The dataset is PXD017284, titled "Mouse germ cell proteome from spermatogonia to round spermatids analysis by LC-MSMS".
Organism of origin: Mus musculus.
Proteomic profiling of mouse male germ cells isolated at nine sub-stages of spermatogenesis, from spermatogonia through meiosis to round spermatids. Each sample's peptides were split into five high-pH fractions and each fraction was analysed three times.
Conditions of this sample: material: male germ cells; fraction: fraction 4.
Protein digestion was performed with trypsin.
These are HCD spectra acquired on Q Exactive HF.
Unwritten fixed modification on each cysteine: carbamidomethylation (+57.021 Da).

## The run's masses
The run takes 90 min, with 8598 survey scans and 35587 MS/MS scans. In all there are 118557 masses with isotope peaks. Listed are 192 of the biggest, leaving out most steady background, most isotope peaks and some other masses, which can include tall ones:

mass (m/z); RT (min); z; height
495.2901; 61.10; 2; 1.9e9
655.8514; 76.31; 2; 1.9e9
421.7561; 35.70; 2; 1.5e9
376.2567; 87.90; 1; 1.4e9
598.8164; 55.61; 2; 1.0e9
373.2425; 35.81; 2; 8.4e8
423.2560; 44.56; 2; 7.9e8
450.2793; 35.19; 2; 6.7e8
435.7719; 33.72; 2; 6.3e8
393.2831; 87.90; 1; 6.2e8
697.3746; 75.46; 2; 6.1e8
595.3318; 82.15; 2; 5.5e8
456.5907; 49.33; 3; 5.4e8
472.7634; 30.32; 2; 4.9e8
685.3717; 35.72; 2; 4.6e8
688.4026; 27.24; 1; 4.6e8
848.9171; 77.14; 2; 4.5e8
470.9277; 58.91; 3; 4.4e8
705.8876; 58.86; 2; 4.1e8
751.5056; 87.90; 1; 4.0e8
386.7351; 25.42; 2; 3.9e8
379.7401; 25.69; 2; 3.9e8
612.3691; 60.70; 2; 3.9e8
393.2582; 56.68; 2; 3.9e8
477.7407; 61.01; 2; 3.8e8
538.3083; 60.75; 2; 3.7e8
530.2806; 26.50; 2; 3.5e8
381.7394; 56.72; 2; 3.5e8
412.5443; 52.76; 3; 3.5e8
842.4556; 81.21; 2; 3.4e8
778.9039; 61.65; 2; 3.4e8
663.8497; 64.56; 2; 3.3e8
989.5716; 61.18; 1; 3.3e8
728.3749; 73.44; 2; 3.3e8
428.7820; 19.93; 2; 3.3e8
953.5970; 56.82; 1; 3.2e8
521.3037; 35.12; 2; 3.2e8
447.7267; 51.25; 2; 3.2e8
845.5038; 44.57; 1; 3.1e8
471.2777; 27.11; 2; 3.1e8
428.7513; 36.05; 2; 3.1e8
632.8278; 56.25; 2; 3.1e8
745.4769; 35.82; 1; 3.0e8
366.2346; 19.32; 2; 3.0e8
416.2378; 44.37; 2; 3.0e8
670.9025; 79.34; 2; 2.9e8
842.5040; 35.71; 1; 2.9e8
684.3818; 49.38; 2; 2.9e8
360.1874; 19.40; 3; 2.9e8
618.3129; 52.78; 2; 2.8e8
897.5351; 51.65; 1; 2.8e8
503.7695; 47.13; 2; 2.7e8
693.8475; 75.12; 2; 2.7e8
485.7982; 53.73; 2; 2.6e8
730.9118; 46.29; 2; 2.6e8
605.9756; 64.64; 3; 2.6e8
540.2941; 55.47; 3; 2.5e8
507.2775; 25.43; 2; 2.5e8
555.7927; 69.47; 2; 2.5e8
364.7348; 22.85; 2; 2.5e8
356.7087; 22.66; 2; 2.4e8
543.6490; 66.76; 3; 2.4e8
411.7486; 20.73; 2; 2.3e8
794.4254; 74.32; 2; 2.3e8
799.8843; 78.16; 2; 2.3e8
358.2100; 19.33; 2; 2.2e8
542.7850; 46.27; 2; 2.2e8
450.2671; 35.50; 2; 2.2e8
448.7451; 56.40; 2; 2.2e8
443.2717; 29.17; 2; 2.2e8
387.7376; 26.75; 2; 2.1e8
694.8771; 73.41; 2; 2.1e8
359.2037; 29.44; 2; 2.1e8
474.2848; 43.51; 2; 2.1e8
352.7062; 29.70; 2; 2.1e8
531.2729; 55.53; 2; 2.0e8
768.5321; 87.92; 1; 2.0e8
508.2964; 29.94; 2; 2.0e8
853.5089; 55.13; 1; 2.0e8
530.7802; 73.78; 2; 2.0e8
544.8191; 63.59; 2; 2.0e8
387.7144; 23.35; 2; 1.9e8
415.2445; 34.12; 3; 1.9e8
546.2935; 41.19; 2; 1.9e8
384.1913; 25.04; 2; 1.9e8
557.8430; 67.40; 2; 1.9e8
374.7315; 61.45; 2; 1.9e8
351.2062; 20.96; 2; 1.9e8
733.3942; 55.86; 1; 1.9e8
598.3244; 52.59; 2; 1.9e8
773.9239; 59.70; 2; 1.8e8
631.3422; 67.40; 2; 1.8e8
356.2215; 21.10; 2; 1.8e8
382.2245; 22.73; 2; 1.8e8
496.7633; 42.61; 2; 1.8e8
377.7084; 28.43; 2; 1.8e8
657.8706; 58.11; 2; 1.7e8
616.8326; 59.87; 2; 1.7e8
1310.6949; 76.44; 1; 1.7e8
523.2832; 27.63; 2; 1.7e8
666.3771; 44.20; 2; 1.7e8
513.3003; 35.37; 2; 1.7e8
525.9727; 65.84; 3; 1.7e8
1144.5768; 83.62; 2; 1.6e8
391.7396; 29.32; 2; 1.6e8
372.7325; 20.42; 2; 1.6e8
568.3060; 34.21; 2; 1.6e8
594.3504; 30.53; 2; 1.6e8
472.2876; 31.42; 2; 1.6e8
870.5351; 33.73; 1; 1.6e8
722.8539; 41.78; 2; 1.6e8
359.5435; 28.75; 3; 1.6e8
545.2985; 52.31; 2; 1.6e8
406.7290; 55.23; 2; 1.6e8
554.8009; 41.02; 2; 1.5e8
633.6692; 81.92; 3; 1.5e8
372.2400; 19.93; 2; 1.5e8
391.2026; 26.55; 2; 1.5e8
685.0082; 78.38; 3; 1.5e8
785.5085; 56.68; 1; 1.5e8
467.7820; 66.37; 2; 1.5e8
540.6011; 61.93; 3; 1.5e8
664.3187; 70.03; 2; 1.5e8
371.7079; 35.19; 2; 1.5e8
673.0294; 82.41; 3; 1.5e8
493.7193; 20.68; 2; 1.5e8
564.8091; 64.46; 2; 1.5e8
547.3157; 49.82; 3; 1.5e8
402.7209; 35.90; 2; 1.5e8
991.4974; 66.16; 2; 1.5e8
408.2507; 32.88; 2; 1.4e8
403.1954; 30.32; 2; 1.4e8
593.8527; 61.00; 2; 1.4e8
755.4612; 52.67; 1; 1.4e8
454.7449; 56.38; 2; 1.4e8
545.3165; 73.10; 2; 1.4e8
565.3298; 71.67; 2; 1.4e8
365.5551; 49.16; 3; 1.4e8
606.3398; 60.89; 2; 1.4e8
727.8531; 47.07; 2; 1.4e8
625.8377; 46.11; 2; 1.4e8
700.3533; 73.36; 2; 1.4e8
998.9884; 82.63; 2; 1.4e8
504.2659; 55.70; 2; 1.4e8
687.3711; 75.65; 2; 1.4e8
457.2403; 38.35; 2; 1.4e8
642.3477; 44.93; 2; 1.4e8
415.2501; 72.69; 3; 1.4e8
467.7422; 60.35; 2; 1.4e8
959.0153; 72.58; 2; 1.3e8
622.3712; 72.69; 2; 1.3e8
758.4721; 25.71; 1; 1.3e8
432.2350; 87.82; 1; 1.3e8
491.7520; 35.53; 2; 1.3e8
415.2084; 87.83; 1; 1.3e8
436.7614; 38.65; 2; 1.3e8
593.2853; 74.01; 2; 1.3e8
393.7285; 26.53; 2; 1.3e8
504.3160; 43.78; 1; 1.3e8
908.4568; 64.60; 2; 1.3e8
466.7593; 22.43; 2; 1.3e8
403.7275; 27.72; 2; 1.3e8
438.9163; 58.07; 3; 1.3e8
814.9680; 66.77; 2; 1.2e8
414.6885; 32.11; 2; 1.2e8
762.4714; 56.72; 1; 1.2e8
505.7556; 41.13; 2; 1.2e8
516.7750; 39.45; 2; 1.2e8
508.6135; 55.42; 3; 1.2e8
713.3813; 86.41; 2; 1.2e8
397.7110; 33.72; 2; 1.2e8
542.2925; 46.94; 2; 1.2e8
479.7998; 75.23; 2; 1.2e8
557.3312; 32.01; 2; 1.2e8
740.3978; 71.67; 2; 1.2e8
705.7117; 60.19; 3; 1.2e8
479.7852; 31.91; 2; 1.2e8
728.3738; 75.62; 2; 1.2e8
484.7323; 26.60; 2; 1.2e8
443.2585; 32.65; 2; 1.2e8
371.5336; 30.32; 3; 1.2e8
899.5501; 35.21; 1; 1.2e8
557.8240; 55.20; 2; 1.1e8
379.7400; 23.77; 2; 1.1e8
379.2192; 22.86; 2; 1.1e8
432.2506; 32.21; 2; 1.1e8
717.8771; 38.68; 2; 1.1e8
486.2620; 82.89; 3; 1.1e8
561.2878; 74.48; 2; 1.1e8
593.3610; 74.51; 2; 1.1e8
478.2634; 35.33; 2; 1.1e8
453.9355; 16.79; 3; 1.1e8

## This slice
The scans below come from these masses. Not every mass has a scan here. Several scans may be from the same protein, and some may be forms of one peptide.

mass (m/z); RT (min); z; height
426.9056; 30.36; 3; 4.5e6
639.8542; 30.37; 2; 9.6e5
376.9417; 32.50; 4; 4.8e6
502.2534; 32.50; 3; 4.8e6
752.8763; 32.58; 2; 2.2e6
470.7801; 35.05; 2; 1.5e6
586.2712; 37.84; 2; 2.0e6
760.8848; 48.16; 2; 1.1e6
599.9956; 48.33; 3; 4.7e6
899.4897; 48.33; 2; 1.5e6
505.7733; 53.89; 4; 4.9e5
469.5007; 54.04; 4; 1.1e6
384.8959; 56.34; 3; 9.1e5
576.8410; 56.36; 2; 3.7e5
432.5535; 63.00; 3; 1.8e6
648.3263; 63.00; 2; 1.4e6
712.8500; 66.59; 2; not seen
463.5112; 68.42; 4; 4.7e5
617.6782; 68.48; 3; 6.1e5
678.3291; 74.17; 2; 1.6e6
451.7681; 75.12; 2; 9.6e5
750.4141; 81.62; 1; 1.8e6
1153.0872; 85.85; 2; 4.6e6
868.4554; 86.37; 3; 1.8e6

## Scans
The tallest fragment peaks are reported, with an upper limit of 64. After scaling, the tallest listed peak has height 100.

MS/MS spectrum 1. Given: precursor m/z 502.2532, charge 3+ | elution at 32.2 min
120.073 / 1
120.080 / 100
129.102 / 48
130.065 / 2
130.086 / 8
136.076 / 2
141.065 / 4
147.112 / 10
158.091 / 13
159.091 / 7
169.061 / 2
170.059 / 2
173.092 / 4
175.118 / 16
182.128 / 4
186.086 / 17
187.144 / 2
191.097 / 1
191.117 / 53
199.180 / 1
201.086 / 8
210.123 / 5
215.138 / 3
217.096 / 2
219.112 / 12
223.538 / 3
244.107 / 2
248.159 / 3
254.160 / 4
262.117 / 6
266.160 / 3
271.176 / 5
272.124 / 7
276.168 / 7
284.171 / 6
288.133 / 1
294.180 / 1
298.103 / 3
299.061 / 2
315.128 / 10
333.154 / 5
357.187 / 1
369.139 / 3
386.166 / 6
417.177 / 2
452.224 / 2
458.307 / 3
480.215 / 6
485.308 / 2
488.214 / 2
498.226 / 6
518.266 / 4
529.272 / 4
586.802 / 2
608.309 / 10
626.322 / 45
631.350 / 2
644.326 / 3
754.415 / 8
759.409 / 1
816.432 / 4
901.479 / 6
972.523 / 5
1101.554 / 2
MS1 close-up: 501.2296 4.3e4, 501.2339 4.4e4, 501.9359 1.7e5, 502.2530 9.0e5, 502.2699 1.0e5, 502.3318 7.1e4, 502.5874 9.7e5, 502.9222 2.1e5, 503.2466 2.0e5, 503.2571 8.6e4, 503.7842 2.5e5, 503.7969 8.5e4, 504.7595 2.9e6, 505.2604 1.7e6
Best match: AFNAEAFKPGSTHK
Match probability: 99%
Runners-up: nothing close
Annotated peaks:
m/z 147.112: y1
m/z 284.171: y2
m/z 529.272: y5
m/z 626.322: y6
m/z 754.415: y7
m/z 901.479: y8
m/z 972.523: y9
m/z 1101.554: y10
m/z 586.802: y11²⁺
m/z 219.112: b2
m/z 333.154: b3
m/z 129.102: y1-H2O
m/z 130.086: y1-NH3
m/z 266.160: y2-H2O
m/z 608.309: y6-H2O
m/z 191.117: a2
m/z 158.091: int NA-CO
m/z 173.092: int AE-CO
m/z 186.086: int NA
m/z 201.086: int AE
m/z 262.117: int FN
m/z 272.124: int AEA
m/z 276.168: int FK
m/z 315.128: int NAE
m/z 386.166: int NAEA
m/z 480.215: int PGSTH
m/z 120.080: imm F

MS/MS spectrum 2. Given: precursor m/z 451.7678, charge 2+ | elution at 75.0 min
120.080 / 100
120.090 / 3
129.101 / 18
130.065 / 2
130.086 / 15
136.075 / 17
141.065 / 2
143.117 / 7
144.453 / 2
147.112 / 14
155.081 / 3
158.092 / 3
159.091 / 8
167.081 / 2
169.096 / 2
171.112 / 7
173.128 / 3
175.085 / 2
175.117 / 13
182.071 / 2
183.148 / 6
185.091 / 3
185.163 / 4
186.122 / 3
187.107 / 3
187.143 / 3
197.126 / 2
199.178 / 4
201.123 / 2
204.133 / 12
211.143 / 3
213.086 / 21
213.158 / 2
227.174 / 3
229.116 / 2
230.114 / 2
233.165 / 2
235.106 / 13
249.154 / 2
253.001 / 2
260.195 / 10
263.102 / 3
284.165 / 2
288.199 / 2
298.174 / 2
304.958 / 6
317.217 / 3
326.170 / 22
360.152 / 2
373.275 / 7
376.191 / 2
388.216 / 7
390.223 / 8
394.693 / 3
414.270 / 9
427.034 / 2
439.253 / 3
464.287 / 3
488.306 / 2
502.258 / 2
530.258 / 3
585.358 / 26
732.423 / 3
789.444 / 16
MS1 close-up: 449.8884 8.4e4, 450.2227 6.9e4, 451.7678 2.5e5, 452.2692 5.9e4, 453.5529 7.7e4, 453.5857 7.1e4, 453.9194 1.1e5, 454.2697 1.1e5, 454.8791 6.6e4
Best match: LGFPDILK
Match probability: 99%
Runners-up: nothing close
Annotated peaks:
m/z 147.112: y1
m/z 260.195: y2
m/z 373.275: y3
m/z 488.306: y4
m/z 585.358: y5
m/z 732.423: y6
m/z 789.444: y7
m/z 171.112: b2
m/z 530.258: b5
m/z 129.101: y1-H2O
m/z 130.086: y1-NH3
m/z 143.117: a2
m/z 185.091: int PD-CO
m/z 199.178: int IL-CO
m/z 201.123: int DI-CO
m/z 213.086: int PD
m/z 227.174: int IL
m/z 229.116: int DI
m/z 326.170: int PDI
m/z 360.152: int FPD
m/z 439.253: int PDIL
m/z 120.080: imm F

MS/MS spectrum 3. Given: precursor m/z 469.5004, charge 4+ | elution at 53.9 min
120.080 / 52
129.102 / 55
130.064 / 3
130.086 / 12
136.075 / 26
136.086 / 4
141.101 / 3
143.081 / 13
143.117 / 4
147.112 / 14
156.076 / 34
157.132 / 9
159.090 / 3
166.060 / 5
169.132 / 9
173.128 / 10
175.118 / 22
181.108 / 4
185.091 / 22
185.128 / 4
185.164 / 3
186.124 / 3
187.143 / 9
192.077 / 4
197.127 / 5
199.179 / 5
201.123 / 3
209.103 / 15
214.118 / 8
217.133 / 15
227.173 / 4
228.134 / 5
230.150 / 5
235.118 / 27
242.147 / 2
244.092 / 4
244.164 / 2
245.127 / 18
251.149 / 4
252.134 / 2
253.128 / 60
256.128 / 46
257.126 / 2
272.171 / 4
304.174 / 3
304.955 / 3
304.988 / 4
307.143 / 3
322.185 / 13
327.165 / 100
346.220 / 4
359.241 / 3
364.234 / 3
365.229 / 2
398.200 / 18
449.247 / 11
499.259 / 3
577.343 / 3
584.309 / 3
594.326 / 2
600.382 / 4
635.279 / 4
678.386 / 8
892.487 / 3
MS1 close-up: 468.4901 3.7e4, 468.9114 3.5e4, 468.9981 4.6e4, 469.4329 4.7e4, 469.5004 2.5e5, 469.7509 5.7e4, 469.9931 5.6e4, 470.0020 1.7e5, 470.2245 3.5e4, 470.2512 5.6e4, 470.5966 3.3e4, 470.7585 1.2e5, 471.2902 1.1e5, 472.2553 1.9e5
Best match: not identified

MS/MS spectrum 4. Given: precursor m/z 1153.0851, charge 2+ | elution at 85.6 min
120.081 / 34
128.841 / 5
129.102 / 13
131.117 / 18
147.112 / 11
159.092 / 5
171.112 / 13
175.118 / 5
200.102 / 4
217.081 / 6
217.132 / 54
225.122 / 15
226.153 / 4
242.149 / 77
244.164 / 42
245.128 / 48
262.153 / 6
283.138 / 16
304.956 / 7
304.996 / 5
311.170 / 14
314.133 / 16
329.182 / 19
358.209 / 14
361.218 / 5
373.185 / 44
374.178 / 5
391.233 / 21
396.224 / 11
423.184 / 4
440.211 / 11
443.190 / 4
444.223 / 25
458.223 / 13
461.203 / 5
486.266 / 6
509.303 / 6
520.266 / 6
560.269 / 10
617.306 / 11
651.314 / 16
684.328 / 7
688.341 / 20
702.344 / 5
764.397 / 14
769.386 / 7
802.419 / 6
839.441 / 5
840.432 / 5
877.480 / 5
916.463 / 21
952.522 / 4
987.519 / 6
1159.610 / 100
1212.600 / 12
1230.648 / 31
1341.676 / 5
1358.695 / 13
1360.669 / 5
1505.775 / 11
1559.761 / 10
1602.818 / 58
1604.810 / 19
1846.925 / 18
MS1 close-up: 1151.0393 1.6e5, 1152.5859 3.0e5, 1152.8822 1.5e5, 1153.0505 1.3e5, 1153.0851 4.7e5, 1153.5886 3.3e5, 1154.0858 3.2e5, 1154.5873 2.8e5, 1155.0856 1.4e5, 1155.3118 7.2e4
Best match: LQSEPFPFQAPGQILMEFPK isolated at M+1
Match probability: 99%
Runners-up: nothing close
Annotated peaks:
m/z 147.112: y1
m/z 244.164: y2
m/z 391.233: y3
m/z 520.266: y4
m/z 651.314: y5
m/z 764.397: y6
m/z 877.480: y7
m/z 1159.610: y10
m/z 1230.648: y11
m/z 1358.695: y12
m/z 1505.775: y13
m/z 1602.818: y14
m/z 1846.925: y16
m/z 242.149: b2
m/z 329.182: b3
m/z 458.223: b4
m/z 702.344: b6
m/z 129.102: y1-H2O
m/z 226.153: y2-H2O
m/z 987.519: y8-H2O
m/z 1341.676: y12-NH3
m/z 225.122: b2-NH3
m/z 311.170: b3-H2O
m/z 440.211: b4-H2O
m/z 684.328: b6-H2O
m/z 200.102: int QA
m/z 217.081: int SE
m/z 217.132: int PF-CO
m/z 245.128: int PF
m/z 283.138: int PGQ
m/z 314.133: int SEP
m/z 373.185: int PFQ
m/z 396.224: int PGQI
m/z 444.223: int PFQA
m/z 461.203: int SEPF
m/z 509.303: int PGQIL
m/z 617.306: int PFPFQ
m/z 688.341: int PFPFQA
m/z 120.081: imm F

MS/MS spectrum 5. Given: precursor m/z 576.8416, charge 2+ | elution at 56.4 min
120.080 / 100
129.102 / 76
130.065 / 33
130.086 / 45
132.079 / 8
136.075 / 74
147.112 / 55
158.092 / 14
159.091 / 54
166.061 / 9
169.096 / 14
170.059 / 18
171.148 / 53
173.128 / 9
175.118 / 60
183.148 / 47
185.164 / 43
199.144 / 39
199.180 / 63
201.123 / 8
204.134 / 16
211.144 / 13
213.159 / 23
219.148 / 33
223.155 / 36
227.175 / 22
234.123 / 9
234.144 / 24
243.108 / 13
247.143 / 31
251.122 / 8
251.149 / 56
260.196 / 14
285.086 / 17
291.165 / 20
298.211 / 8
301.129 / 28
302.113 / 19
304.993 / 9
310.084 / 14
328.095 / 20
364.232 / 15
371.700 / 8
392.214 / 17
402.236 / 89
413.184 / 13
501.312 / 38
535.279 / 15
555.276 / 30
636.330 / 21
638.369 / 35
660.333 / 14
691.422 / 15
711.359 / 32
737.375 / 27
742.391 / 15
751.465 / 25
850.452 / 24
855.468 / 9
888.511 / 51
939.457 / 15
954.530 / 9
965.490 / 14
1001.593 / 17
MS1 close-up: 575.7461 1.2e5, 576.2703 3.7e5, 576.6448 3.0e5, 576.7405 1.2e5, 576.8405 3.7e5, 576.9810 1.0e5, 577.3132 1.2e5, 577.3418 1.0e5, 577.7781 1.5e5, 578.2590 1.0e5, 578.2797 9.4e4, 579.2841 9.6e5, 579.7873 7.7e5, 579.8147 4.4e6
Best match: VVVLHVDMLK
Match probability: 90%
Runners-up: nothing close
Annotated peaks:
m/z 147.112: y1
m/z 260.196: y2
m/z 742.391: y6
m/z 371.700: y6²⁺
m/z 855.468: y7
m/z 954.530: y8
m/z 199.144: b2
m/z 298.211: b3
m/z 129.102: y1-H2O
m/z 130.086: y1-NH3
m/z 171.148: a2

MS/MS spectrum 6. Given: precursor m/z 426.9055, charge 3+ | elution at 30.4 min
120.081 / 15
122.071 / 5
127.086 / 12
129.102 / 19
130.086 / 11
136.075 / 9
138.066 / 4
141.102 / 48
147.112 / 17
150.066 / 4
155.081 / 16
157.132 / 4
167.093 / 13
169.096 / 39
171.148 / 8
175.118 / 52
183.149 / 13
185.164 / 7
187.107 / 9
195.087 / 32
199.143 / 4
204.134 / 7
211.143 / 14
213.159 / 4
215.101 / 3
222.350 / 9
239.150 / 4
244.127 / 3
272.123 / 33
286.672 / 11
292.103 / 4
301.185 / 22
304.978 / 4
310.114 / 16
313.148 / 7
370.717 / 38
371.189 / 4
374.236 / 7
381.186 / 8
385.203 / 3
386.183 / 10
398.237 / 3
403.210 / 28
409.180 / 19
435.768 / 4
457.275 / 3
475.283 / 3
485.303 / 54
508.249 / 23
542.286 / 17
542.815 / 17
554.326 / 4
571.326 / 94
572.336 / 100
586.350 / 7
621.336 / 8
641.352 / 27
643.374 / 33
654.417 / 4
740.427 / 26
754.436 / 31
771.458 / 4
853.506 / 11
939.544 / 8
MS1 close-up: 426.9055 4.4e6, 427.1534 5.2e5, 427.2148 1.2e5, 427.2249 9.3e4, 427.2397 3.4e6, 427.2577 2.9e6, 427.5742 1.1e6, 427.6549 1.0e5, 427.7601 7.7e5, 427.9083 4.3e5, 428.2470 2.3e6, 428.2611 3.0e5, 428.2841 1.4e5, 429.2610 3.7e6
Best match: HGDVVLVRPMR
Match probability: 99%
Runners-up: nothing close
Annotated peaks:
m/z 175.118: y1
m/z 403.210: y3
m/z 771.458: y6
m/z 435.768: y7²⁺
m/z 485.303: y8²⁺
m/z 542.815: y9²⁺
m/z 571.326: y10²⁺
m/z 195.087: b2
m/z 310.114: b3
m/z 409.180: b4
m/z 508.249: b5
m/z 621.336: b6
m/z 385.203: y3-H2O
m/z 386.183: y3-NH3
m/z 542.286: y4-NH3
m/z 641.352: y5-NH3
m/z 754.436: y6-NH3
m/z 853.506: y7-NH3
m/z 292.103: b3-H2O
m/z 167.093: a2
m/z 381.186: a4
m/z 171.148: int VV-CO
m/z 185.164: int VL-CO
m/z 187.107: int DV-CO
m/z 199.143: int VV
m/z 213.159: int VL
m/z 215.101: int DV
m/z 272.123: int GDV
m/z 371.189: int GDVV

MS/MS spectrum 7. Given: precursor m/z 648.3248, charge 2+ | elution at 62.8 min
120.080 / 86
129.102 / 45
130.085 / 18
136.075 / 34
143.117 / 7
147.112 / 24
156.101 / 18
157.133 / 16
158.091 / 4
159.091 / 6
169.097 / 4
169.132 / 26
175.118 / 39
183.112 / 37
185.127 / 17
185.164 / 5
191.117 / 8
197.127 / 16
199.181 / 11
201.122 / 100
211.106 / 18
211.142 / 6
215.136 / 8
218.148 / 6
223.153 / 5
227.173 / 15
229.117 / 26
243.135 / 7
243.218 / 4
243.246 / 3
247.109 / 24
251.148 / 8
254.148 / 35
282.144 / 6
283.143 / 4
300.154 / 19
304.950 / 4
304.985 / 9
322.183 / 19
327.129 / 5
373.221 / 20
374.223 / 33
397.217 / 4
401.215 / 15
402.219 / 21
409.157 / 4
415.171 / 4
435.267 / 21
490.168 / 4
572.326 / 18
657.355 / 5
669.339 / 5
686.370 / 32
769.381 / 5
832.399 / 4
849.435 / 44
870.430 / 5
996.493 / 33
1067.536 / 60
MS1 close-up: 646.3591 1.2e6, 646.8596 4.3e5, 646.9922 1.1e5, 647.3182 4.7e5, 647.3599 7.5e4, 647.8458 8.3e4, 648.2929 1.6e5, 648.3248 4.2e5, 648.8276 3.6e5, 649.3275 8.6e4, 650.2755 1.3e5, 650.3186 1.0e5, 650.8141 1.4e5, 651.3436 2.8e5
Best match: EVAFYNHLFR
Match probability: 99%
Runners-up: nothing close
Annotated peaks:
m/z 175.118: y1
m/z 322.183: y2
m/z 435.267: y3
m/z 572.326: y4
m/z 686.370: y5
m/z 849.435: y6
m/z 996.493: y7
m/z 1067.536: y8
m/z 229.117: b2
m/z 300.154: b3
m/z 158.091: y1-NH3
m/z 669.339: y5-NH3
m/z 832.399: y6-NH3
m/z 211.106: b2-H2O
m/z 282.144: b3-H2O
m/z 201.122: a2
m/z 223.153: int HL-CO
m/z 251.148: int HL
m/z 415.171: int YNH
m/z 120.080: imm F
m/z 136.075: imm Y

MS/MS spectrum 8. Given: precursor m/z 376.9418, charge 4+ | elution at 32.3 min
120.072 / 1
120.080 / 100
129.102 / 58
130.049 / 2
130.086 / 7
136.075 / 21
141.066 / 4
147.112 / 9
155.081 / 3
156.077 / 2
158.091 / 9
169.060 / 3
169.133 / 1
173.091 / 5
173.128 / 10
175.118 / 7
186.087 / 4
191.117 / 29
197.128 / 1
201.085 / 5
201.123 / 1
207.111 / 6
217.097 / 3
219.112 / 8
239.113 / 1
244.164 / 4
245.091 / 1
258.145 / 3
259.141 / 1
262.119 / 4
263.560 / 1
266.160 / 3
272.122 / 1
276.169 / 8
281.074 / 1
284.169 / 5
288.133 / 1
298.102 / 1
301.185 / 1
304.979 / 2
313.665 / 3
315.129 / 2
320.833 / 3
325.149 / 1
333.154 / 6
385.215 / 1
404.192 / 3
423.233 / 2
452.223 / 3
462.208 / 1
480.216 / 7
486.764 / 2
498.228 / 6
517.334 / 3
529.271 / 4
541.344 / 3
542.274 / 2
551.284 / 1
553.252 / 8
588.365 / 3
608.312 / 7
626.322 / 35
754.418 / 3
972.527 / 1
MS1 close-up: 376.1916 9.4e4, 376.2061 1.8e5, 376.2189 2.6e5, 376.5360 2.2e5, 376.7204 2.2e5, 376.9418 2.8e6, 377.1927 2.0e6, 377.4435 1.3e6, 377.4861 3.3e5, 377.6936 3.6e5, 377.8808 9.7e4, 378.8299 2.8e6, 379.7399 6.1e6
Same neutral mass as scan 1, in a different charge state and at about the same time. Recurring here: scan 1's b2, b3, y1, y2, y5, y6, y7 and y9.
Best match: AFNAEAFKPGSTHK
Match probability: 99%
Runners-up: nothing close
Annotated peaks:
m/z 147.112: y1
m/z 284.169: y2
m/z 385.215: y3
m/z 529.271: y5
m/z 626.322: y6
m/z 313.665: y6²⁺
m/z 754.418: y7
m/z 972.527: y9
m/z 486.764: y9²⁺
m/z 551.284: y10²⁺
m/z 219.112: b2
m/z 333.154: b3
m/z 404.192: b4
m/z 129.102: y1-H2O
m/z 130.086: y1-NH3
m/z 266.160: y2-H2O
m/z 608.312: y6-H2O
m/z 542.274: y10-H2O²⁺
m/z 191.117: a2
m/z 155.081: int PG
m/z 158.091: int NA-CO
m/z 173.091: int AE-CO
m/z 186.087: int NA
m/z 201.085: int AE
m/z 239.113: int TH
m/z 262.119: int FN
m/z 272.122: int AEA
m/z 276.169: int FK
m/z 315.129: int NAE
m/z 480.216: int PGSTH
m/z 120.080: imm F

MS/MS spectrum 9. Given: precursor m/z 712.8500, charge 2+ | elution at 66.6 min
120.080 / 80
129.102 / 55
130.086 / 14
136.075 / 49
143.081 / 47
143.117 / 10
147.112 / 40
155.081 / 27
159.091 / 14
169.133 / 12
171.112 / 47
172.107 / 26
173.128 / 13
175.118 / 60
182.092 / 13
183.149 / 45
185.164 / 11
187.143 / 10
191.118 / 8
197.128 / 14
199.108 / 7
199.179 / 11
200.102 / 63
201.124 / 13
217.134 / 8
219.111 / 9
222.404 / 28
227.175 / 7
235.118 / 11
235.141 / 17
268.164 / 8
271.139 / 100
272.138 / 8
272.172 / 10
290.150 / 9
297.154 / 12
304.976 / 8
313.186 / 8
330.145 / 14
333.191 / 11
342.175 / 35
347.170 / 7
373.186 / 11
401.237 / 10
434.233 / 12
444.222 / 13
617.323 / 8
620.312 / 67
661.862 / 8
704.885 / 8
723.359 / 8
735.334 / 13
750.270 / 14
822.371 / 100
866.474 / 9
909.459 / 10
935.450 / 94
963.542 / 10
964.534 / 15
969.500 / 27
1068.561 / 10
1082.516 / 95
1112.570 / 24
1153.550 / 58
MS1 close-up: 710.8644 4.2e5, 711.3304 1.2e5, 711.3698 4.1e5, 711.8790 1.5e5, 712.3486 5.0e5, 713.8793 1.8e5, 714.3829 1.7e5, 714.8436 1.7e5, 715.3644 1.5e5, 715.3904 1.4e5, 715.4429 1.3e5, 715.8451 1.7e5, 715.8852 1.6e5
Best match: AAQAFLSDWTASR isolated at M+1
Match probability: 99%
Runners-up: nothing close
Annotated peaks:
m/z 175.118: y1
m/z 333.191: y3
m/z 434.233: y4
m/z 620.312: y5
m/z 735.334: y6
m/z 822.371: y7
m/z 935.450: y8
m/z 1082.516: y9
m/z 1153.550: y10
m/z 143.081: b2
m/z 271.139: b3
m/z 342.175: b4
m/z 172.107: int AQ-CO
m/z 173.128: int LS-CO
m/z 191.118: int AF-CO
m/z 200.102: int AQ
m/z 201.124: int LS
m/z 219.111: int AF
m/z 347.170: int QAF
m/z 120.080: imm F
m/z 159.091: imm W

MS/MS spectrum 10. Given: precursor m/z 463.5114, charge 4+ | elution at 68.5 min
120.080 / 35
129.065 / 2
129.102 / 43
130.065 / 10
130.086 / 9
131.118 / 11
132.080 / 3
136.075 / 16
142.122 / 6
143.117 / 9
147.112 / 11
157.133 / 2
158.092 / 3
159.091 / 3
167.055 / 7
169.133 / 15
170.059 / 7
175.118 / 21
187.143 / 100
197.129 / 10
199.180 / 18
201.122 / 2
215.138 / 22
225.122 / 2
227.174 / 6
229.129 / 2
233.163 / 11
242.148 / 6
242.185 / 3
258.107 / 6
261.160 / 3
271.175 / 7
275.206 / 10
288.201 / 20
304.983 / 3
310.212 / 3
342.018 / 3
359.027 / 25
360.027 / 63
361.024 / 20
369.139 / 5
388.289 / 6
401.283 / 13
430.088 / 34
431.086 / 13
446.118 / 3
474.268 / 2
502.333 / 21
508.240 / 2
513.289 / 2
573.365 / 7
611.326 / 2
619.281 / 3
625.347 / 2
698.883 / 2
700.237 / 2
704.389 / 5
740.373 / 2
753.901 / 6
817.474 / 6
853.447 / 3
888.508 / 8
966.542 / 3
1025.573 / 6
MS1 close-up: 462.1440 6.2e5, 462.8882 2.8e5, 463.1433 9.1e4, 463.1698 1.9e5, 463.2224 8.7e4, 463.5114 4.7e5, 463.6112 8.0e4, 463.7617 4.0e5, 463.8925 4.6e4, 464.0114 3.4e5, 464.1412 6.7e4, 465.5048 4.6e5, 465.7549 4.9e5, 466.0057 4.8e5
Best match: TLLQEQLHALSNDIKK
Match probability: 99%
Runners-up: nothing close
Annotated peaks:
m/z 147.112: y1
m/z 275.206: y2
m/z 388.289: y3
m/z 704.389: y6
m/z 817.474: y7
m/z 888.508: y8
m/z 1025.573: y9
m/z 513.289: y9²⁺
m/z 215.138: b2
m/z 129.102: y1-H2O
m/z 130.086: y1-NH3
m/z 625.347: y11-NH3²⁺
m/z 753.901: y13-NH3²⁺
m/z 197.129: b2-H2O
m/z 310.212: b3-H2O
m/z 187.143: a2

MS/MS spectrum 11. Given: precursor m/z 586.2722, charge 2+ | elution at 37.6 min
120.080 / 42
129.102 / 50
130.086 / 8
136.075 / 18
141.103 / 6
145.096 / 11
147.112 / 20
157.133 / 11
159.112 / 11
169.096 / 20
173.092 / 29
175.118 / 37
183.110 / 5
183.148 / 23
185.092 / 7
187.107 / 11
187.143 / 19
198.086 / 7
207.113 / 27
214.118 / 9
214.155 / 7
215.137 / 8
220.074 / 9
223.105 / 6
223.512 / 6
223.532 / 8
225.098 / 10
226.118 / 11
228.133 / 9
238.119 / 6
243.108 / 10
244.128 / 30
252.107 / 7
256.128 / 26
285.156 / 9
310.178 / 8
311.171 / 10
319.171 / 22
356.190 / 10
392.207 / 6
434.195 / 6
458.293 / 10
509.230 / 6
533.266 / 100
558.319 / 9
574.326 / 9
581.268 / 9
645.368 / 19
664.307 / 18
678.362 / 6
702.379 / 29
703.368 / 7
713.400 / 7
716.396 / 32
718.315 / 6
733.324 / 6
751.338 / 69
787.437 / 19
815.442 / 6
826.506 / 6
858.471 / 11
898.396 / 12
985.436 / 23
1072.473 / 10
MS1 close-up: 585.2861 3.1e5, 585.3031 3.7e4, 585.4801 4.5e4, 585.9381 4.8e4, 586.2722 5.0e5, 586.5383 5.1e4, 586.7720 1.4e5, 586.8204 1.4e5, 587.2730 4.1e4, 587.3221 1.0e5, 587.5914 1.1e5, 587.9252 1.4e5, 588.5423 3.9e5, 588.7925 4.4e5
Best match: VSSFSMPSSSR
Match probability: 99%
Runners-up: nothing close
Annotated peaks:
m/z 175.118: y1
m/z 533.266: y5
m/z 664.307: y6
m/z 751.338: y7
m/z 985.436: y9
m/z 1072.473: y10
m/z 187.107: b2
m/z 733.324: y7-H2O
m/z 169.096: b2-H2O
m/z 256.128: b3-H2O
m/z 718.315: b7-H2O
m/z 159.112: a2
m/z 120.080: imm F
Probable second peptide in the scan: TAAAAAAAAAAVSR (2+, m/z 586.82): b2 173.092, b3 244.128, y6 574.326, y7 645.368, y9 787.437, y10 858.471

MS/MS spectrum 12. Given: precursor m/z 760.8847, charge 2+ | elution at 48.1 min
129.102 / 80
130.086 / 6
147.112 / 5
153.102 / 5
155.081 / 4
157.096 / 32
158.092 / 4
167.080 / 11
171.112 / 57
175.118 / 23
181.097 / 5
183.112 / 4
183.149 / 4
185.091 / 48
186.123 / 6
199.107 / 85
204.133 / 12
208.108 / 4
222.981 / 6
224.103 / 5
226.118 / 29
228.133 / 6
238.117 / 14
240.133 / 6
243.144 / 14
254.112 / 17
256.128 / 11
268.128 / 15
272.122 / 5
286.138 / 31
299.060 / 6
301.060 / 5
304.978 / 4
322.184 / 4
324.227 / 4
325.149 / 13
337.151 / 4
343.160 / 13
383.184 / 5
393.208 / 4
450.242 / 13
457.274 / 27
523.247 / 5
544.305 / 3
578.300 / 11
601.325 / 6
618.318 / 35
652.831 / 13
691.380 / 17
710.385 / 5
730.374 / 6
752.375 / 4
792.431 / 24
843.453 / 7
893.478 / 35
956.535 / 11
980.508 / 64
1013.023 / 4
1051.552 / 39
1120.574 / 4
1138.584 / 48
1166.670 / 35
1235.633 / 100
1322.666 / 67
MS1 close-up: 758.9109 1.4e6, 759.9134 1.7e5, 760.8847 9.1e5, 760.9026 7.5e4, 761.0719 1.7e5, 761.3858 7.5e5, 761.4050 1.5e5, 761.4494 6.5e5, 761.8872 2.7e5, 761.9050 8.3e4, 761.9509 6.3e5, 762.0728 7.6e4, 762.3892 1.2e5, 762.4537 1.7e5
Best match: TPSPSASTTLQQFR
Match probability: 99%
Runners-up: nothing close
Annotated peaks:
m/z 175.118: y1
m/z 322.184: y2
m/z 450.242: y3
m/z 578.300: y4
m/z 691.380: y5
m/z 792.431: y6
m/z 893.478: y7
m/z 980.508: y8
m/z 1051.552: y9
m/z 1138.584: y10
m/z 1235.633: y11
m/z 618.318: y11²⁺
m/z 1322.666: y12
m/z 199.107: b2
m/z 286.138: b3
m/z 383.184: b4
m/z 158.092: y1-NH3
m/z 1120.574: y10-H2O
m/z 652.831: y12-H2O²⁺
m/z 181.097: b2-H2O
m/z 268.128: b3-H2O
m/z 523.247: b6-H2O
m/z 171.112: a2
m/z 752.375: parent-NH3²⁺
m/z 157.096: int PS-CO
m/z 167.080: int PS-H2O
m/z 185.091: int PS
m/z 238.117: int PSA-H2O
m/z 254.112: int SPS-H2O
m/z 256.128: int PSA
m/z 272.122: int SPS
m/z 343.160: int SPSA
Probable second peptide in the scan: LNKPILLEGSPGVGK (2+, m/z 761.45): y1 147.112, y2 204.133, b2 228.133, y5 457.274, y6 544.305, y7 601.325, y9 843.453, y10 956.535, y12 1166.670

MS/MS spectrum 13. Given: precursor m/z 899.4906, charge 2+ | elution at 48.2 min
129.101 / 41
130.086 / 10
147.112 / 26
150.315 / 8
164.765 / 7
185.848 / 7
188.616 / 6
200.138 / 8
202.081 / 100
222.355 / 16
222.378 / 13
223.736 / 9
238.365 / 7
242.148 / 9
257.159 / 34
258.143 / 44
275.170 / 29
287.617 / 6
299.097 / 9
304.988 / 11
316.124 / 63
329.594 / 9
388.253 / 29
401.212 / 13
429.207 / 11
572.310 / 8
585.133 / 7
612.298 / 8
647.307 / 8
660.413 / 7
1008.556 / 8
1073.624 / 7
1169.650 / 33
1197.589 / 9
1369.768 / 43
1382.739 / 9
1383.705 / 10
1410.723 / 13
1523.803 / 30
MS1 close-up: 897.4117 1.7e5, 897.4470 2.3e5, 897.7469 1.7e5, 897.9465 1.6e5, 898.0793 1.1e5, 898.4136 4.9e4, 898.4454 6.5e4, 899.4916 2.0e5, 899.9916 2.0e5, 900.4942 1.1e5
Best match: SNNISISERPVNVLQK
Match probability: 90%
Runners-up: nothing close
Annotated peaks:
m/z 147.112: y1
m/z 275.170: y2
m/z 388.253: y3
m/z 1169.650: y10
m/z 1369.768: y12
m/z 202.081: b2
m/z 316.124: b3
m/z 429.207: b4
m/z 1410.723: b13
m/z 1523.803: b14
m/z 129.101: y1-H2O
m/z 130.086: y1-NH3
m/z 257.159: y2-H2O
m/z 258.143: y2-NH3
m/z 299.097: b3-NH3
m/z 612.298: b6-NH3
m/z 401.212: a4
m/z 242.148: int LQ

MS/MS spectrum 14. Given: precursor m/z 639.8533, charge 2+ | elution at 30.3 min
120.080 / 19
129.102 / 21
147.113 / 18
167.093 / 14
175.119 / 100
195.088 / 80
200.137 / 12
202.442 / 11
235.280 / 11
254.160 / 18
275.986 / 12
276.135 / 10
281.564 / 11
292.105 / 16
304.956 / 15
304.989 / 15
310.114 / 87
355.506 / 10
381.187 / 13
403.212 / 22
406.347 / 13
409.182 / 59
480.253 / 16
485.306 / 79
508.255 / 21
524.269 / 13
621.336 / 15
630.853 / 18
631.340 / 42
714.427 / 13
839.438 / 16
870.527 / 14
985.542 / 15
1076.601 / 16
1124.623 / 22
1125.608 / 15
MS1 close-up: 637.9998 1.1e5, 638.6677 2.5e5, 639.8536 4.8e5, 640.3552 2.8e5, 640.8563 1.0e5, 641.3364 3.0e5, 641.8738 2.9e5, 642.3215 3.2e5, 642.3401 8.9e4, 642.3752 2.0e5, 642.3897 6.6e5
Same neutral mass as scan 6, in a different charge state and at about the same time. Recurring here: that scan's b2, b3, b4, b5, b6, y1, y3 and y8²⁺.
Best match: HGDVVLVRPMR
Match probability: 99%
Runners-up: nothing close
Annotated peaks:
m/z 175.119: y1
m/z 403.212: y3
m/z 870.527: y7
m/z 485.306: y8²⁺
m/z 195.088: b2
m/z 310.114: b3
m/z 409.182: b4
m/z 508.255: b5
m/z 621.336: b6
m/z 1124.623: y10-NH3
m/z 292.105: b3-H2O
m/z 167.093: a2
m/z 381.187: a4
m/z 480.253: a5
m/z 630.853: parent-H2O²⁺
m/z 631.340: parent-NH3²⁺
m/z 254.160: int RP

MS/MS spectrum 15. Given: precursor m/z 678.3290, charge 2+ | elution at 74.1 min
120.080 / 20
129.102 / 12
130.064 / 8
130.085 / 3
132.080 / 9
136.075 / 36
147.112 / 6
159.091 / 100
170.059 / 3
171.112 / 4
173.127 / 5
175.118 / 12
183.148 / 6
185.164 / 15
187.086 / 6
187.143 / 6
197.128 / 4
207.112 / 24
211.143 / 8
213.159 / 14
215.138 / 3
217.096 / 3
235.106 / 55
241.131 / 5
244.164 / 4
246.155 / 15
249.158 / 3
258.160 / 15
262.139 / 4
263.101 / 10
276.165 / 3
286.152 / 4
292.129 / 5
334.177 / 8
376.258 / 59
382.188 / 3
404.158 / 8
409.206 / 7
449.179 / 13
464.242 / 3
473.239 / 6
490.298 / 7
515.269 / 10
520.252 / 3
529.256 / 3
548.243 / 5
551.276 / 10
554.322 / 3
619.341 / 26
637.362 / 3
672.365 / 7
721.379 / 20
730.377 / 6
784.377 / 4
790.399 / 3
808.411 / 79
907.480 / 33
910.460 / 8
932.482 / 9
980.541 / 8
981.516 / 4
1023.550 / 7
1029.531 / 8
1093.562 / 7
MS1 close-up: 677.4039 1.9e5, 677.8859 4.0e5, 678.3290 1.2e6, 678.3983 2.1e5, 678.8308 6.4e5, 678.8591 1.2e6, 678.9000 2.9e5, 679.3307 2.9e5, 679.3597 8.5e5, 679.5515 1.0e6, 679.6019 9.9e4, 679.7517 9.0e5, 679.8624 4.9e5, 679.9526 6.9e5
Best match: N(+0.98)FWVSGLSSTTR
Match probability: 98%
Runners-up: nothing close
Annotated peaks:
m/z 175.118: y1
m/z 276.165: y2
m/z 464.242: y4
m/z 551.276: y5
m/z 721.379: y7
m/z 808.411: y8
m/z 907.480: y9
m/z 1093.562: y10
m/z 263.101: b2
m/z 449.179: b3
m/z 548.243: b4
m/z 790.399: y8-H2O
m/z 235.106: a2
m/z 520.252: a4
m/z 171.112: int GL
m/z 258.160: int WV-CO
m/z 286.152: int WV
m/z 120.080: imm F
m/z 159.091: imm W

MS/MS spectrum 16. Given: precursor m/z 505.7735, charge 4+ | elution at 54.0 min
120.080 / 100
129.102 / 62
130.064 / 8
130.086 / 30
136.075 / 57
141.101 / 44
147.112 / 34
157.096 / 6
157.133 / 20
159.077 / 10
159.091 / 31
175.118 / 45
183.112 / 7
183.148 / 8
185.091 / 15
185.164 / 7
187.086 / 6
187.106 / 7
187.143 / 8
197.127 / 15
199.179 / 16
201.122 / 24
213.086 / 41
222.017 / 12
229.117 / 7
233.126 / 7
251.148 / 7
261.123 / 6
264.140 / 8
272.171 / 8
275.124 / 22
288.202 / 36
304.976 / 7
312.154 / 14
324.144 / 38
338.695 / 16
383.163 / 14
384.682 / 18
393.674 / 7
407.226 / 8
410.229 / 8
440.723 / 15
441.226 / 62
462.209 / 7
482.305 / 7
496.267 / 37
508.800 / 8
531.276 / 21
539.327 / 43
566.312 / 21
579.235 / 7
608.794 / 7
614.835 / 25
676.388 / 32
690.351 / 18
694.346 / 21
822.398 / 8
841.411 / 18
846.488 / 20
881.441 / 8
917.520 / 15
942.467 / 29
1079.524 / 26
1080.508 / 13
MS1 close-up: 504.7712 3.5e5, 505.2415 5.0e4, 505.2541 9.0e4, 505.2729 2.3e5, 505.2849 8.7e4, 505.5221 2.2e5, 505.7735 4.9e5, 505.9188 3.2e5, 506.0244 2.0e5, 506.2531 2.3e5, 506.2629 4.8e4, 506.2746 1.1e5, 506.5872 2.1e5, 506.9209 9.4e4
Best match: GTHSPPLTPDVAGLHGPRPL isolated at M+1
Match probability: 99%
Runners-up: nothing close
Annotated peaks:
m/z 482.305: y4
m/z 539.327: y5
m/z 676.388: y6
m/z 338.695: y6²⁺
m/z 846.488: y8
m/z 917.520: y9
m/z 508.800: y10²⁺
m/z 566.312: y11²⁺
m/z 614.835: y12²⁺
m/z 410.229: y12³⁺
m/z 159.077: b2
m/z 383.163: b4
m/z 690.351: b7
m/z 462.209: b5-H2O

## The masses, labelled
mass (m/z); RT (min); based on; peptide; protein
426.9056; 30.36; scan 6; HGDVVLVRPMR; Ctu2
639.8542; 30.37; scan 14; HGDVVLVRPMR; Ctu2
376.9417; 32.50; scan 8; AFNAEAFKPGSTHK; Pdcd11
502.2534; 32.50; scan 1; AFNAEAFKPGSTHK; Pdcd11
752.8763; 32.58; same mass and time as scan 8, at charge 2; AFNAEAFKPGSTHK; Pdcd11
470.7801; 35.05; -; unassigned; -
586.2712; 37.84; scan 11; VSSFSMPSSSR; Itpr3
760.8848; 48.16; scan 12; TPSPSASTTLQQFR; Exo1
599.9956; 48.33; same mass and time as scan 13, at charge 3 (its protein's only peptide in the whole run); SNNISISERPVNVLQK; Tbce (rests on one peptide)
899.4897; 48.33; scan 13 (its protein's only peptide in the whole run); SNNISISERPVNVLQK; Tbce (rests on one peptide)
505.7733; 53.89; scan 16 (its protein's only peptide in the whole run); GTHSPPLTPDVAGLHGPRPL isolated at M+1; Capn15 (rests on one peptide)
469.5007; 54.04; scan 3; unassigned; -
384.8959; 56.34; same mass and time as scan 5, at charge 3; VVVLHVDMLK; Pdcd11
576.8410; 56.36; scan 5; VVVLHVDMLK; Pdcd11
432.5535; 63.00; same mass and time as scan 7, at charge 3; EVAFYNHLFR; Ctu2
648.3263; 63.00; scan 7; EVAFYNHLFR; Ctu2
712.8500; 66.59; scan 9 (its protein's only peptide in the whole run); AAQAFLSDWTASR isolated at M+1; Capn15 (rests on one peptide)
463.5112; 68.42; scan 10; TLLQEQLHALSNDIKK; Wdr11
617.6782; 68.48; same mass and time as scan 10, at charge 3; TLLQEQLHALSNDIKK; Wdr11
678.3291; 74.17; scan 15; N(+0.98)FWVSGLSSTTR; Safb
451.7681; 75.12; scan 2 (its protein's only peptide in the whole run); LGFPDILK; Topaz1 (rests on one peptide)
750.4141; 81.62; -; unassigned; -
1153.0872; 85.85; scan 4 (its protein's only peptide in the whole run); LQSEPFPFQAPGQILMEFPK isolated at M+1; Trdmt1 (rests on one peptide)
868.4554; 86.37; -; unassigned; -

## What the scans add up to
- Scans 1, 5 and 8: 2 peptides of Protein RRP5 homolog (Pdcd11, Q6NS46). These scans cover residues 405-418 and 894-903 of its 1862 residues.
- Scans 6, 7 and 14: 2 peptides of Cytoplasmic tRNA 2-thiolation protein 2 (Ctu2, Q3U308). These scans cover residues 304-314 and 320-329 of its 514 residues.
- Scans 9 and 16: 2 peptides of Calpain-15 (Capn15, Q9JLG8). These scans cover residues 1063-1095 of its 1095 residues.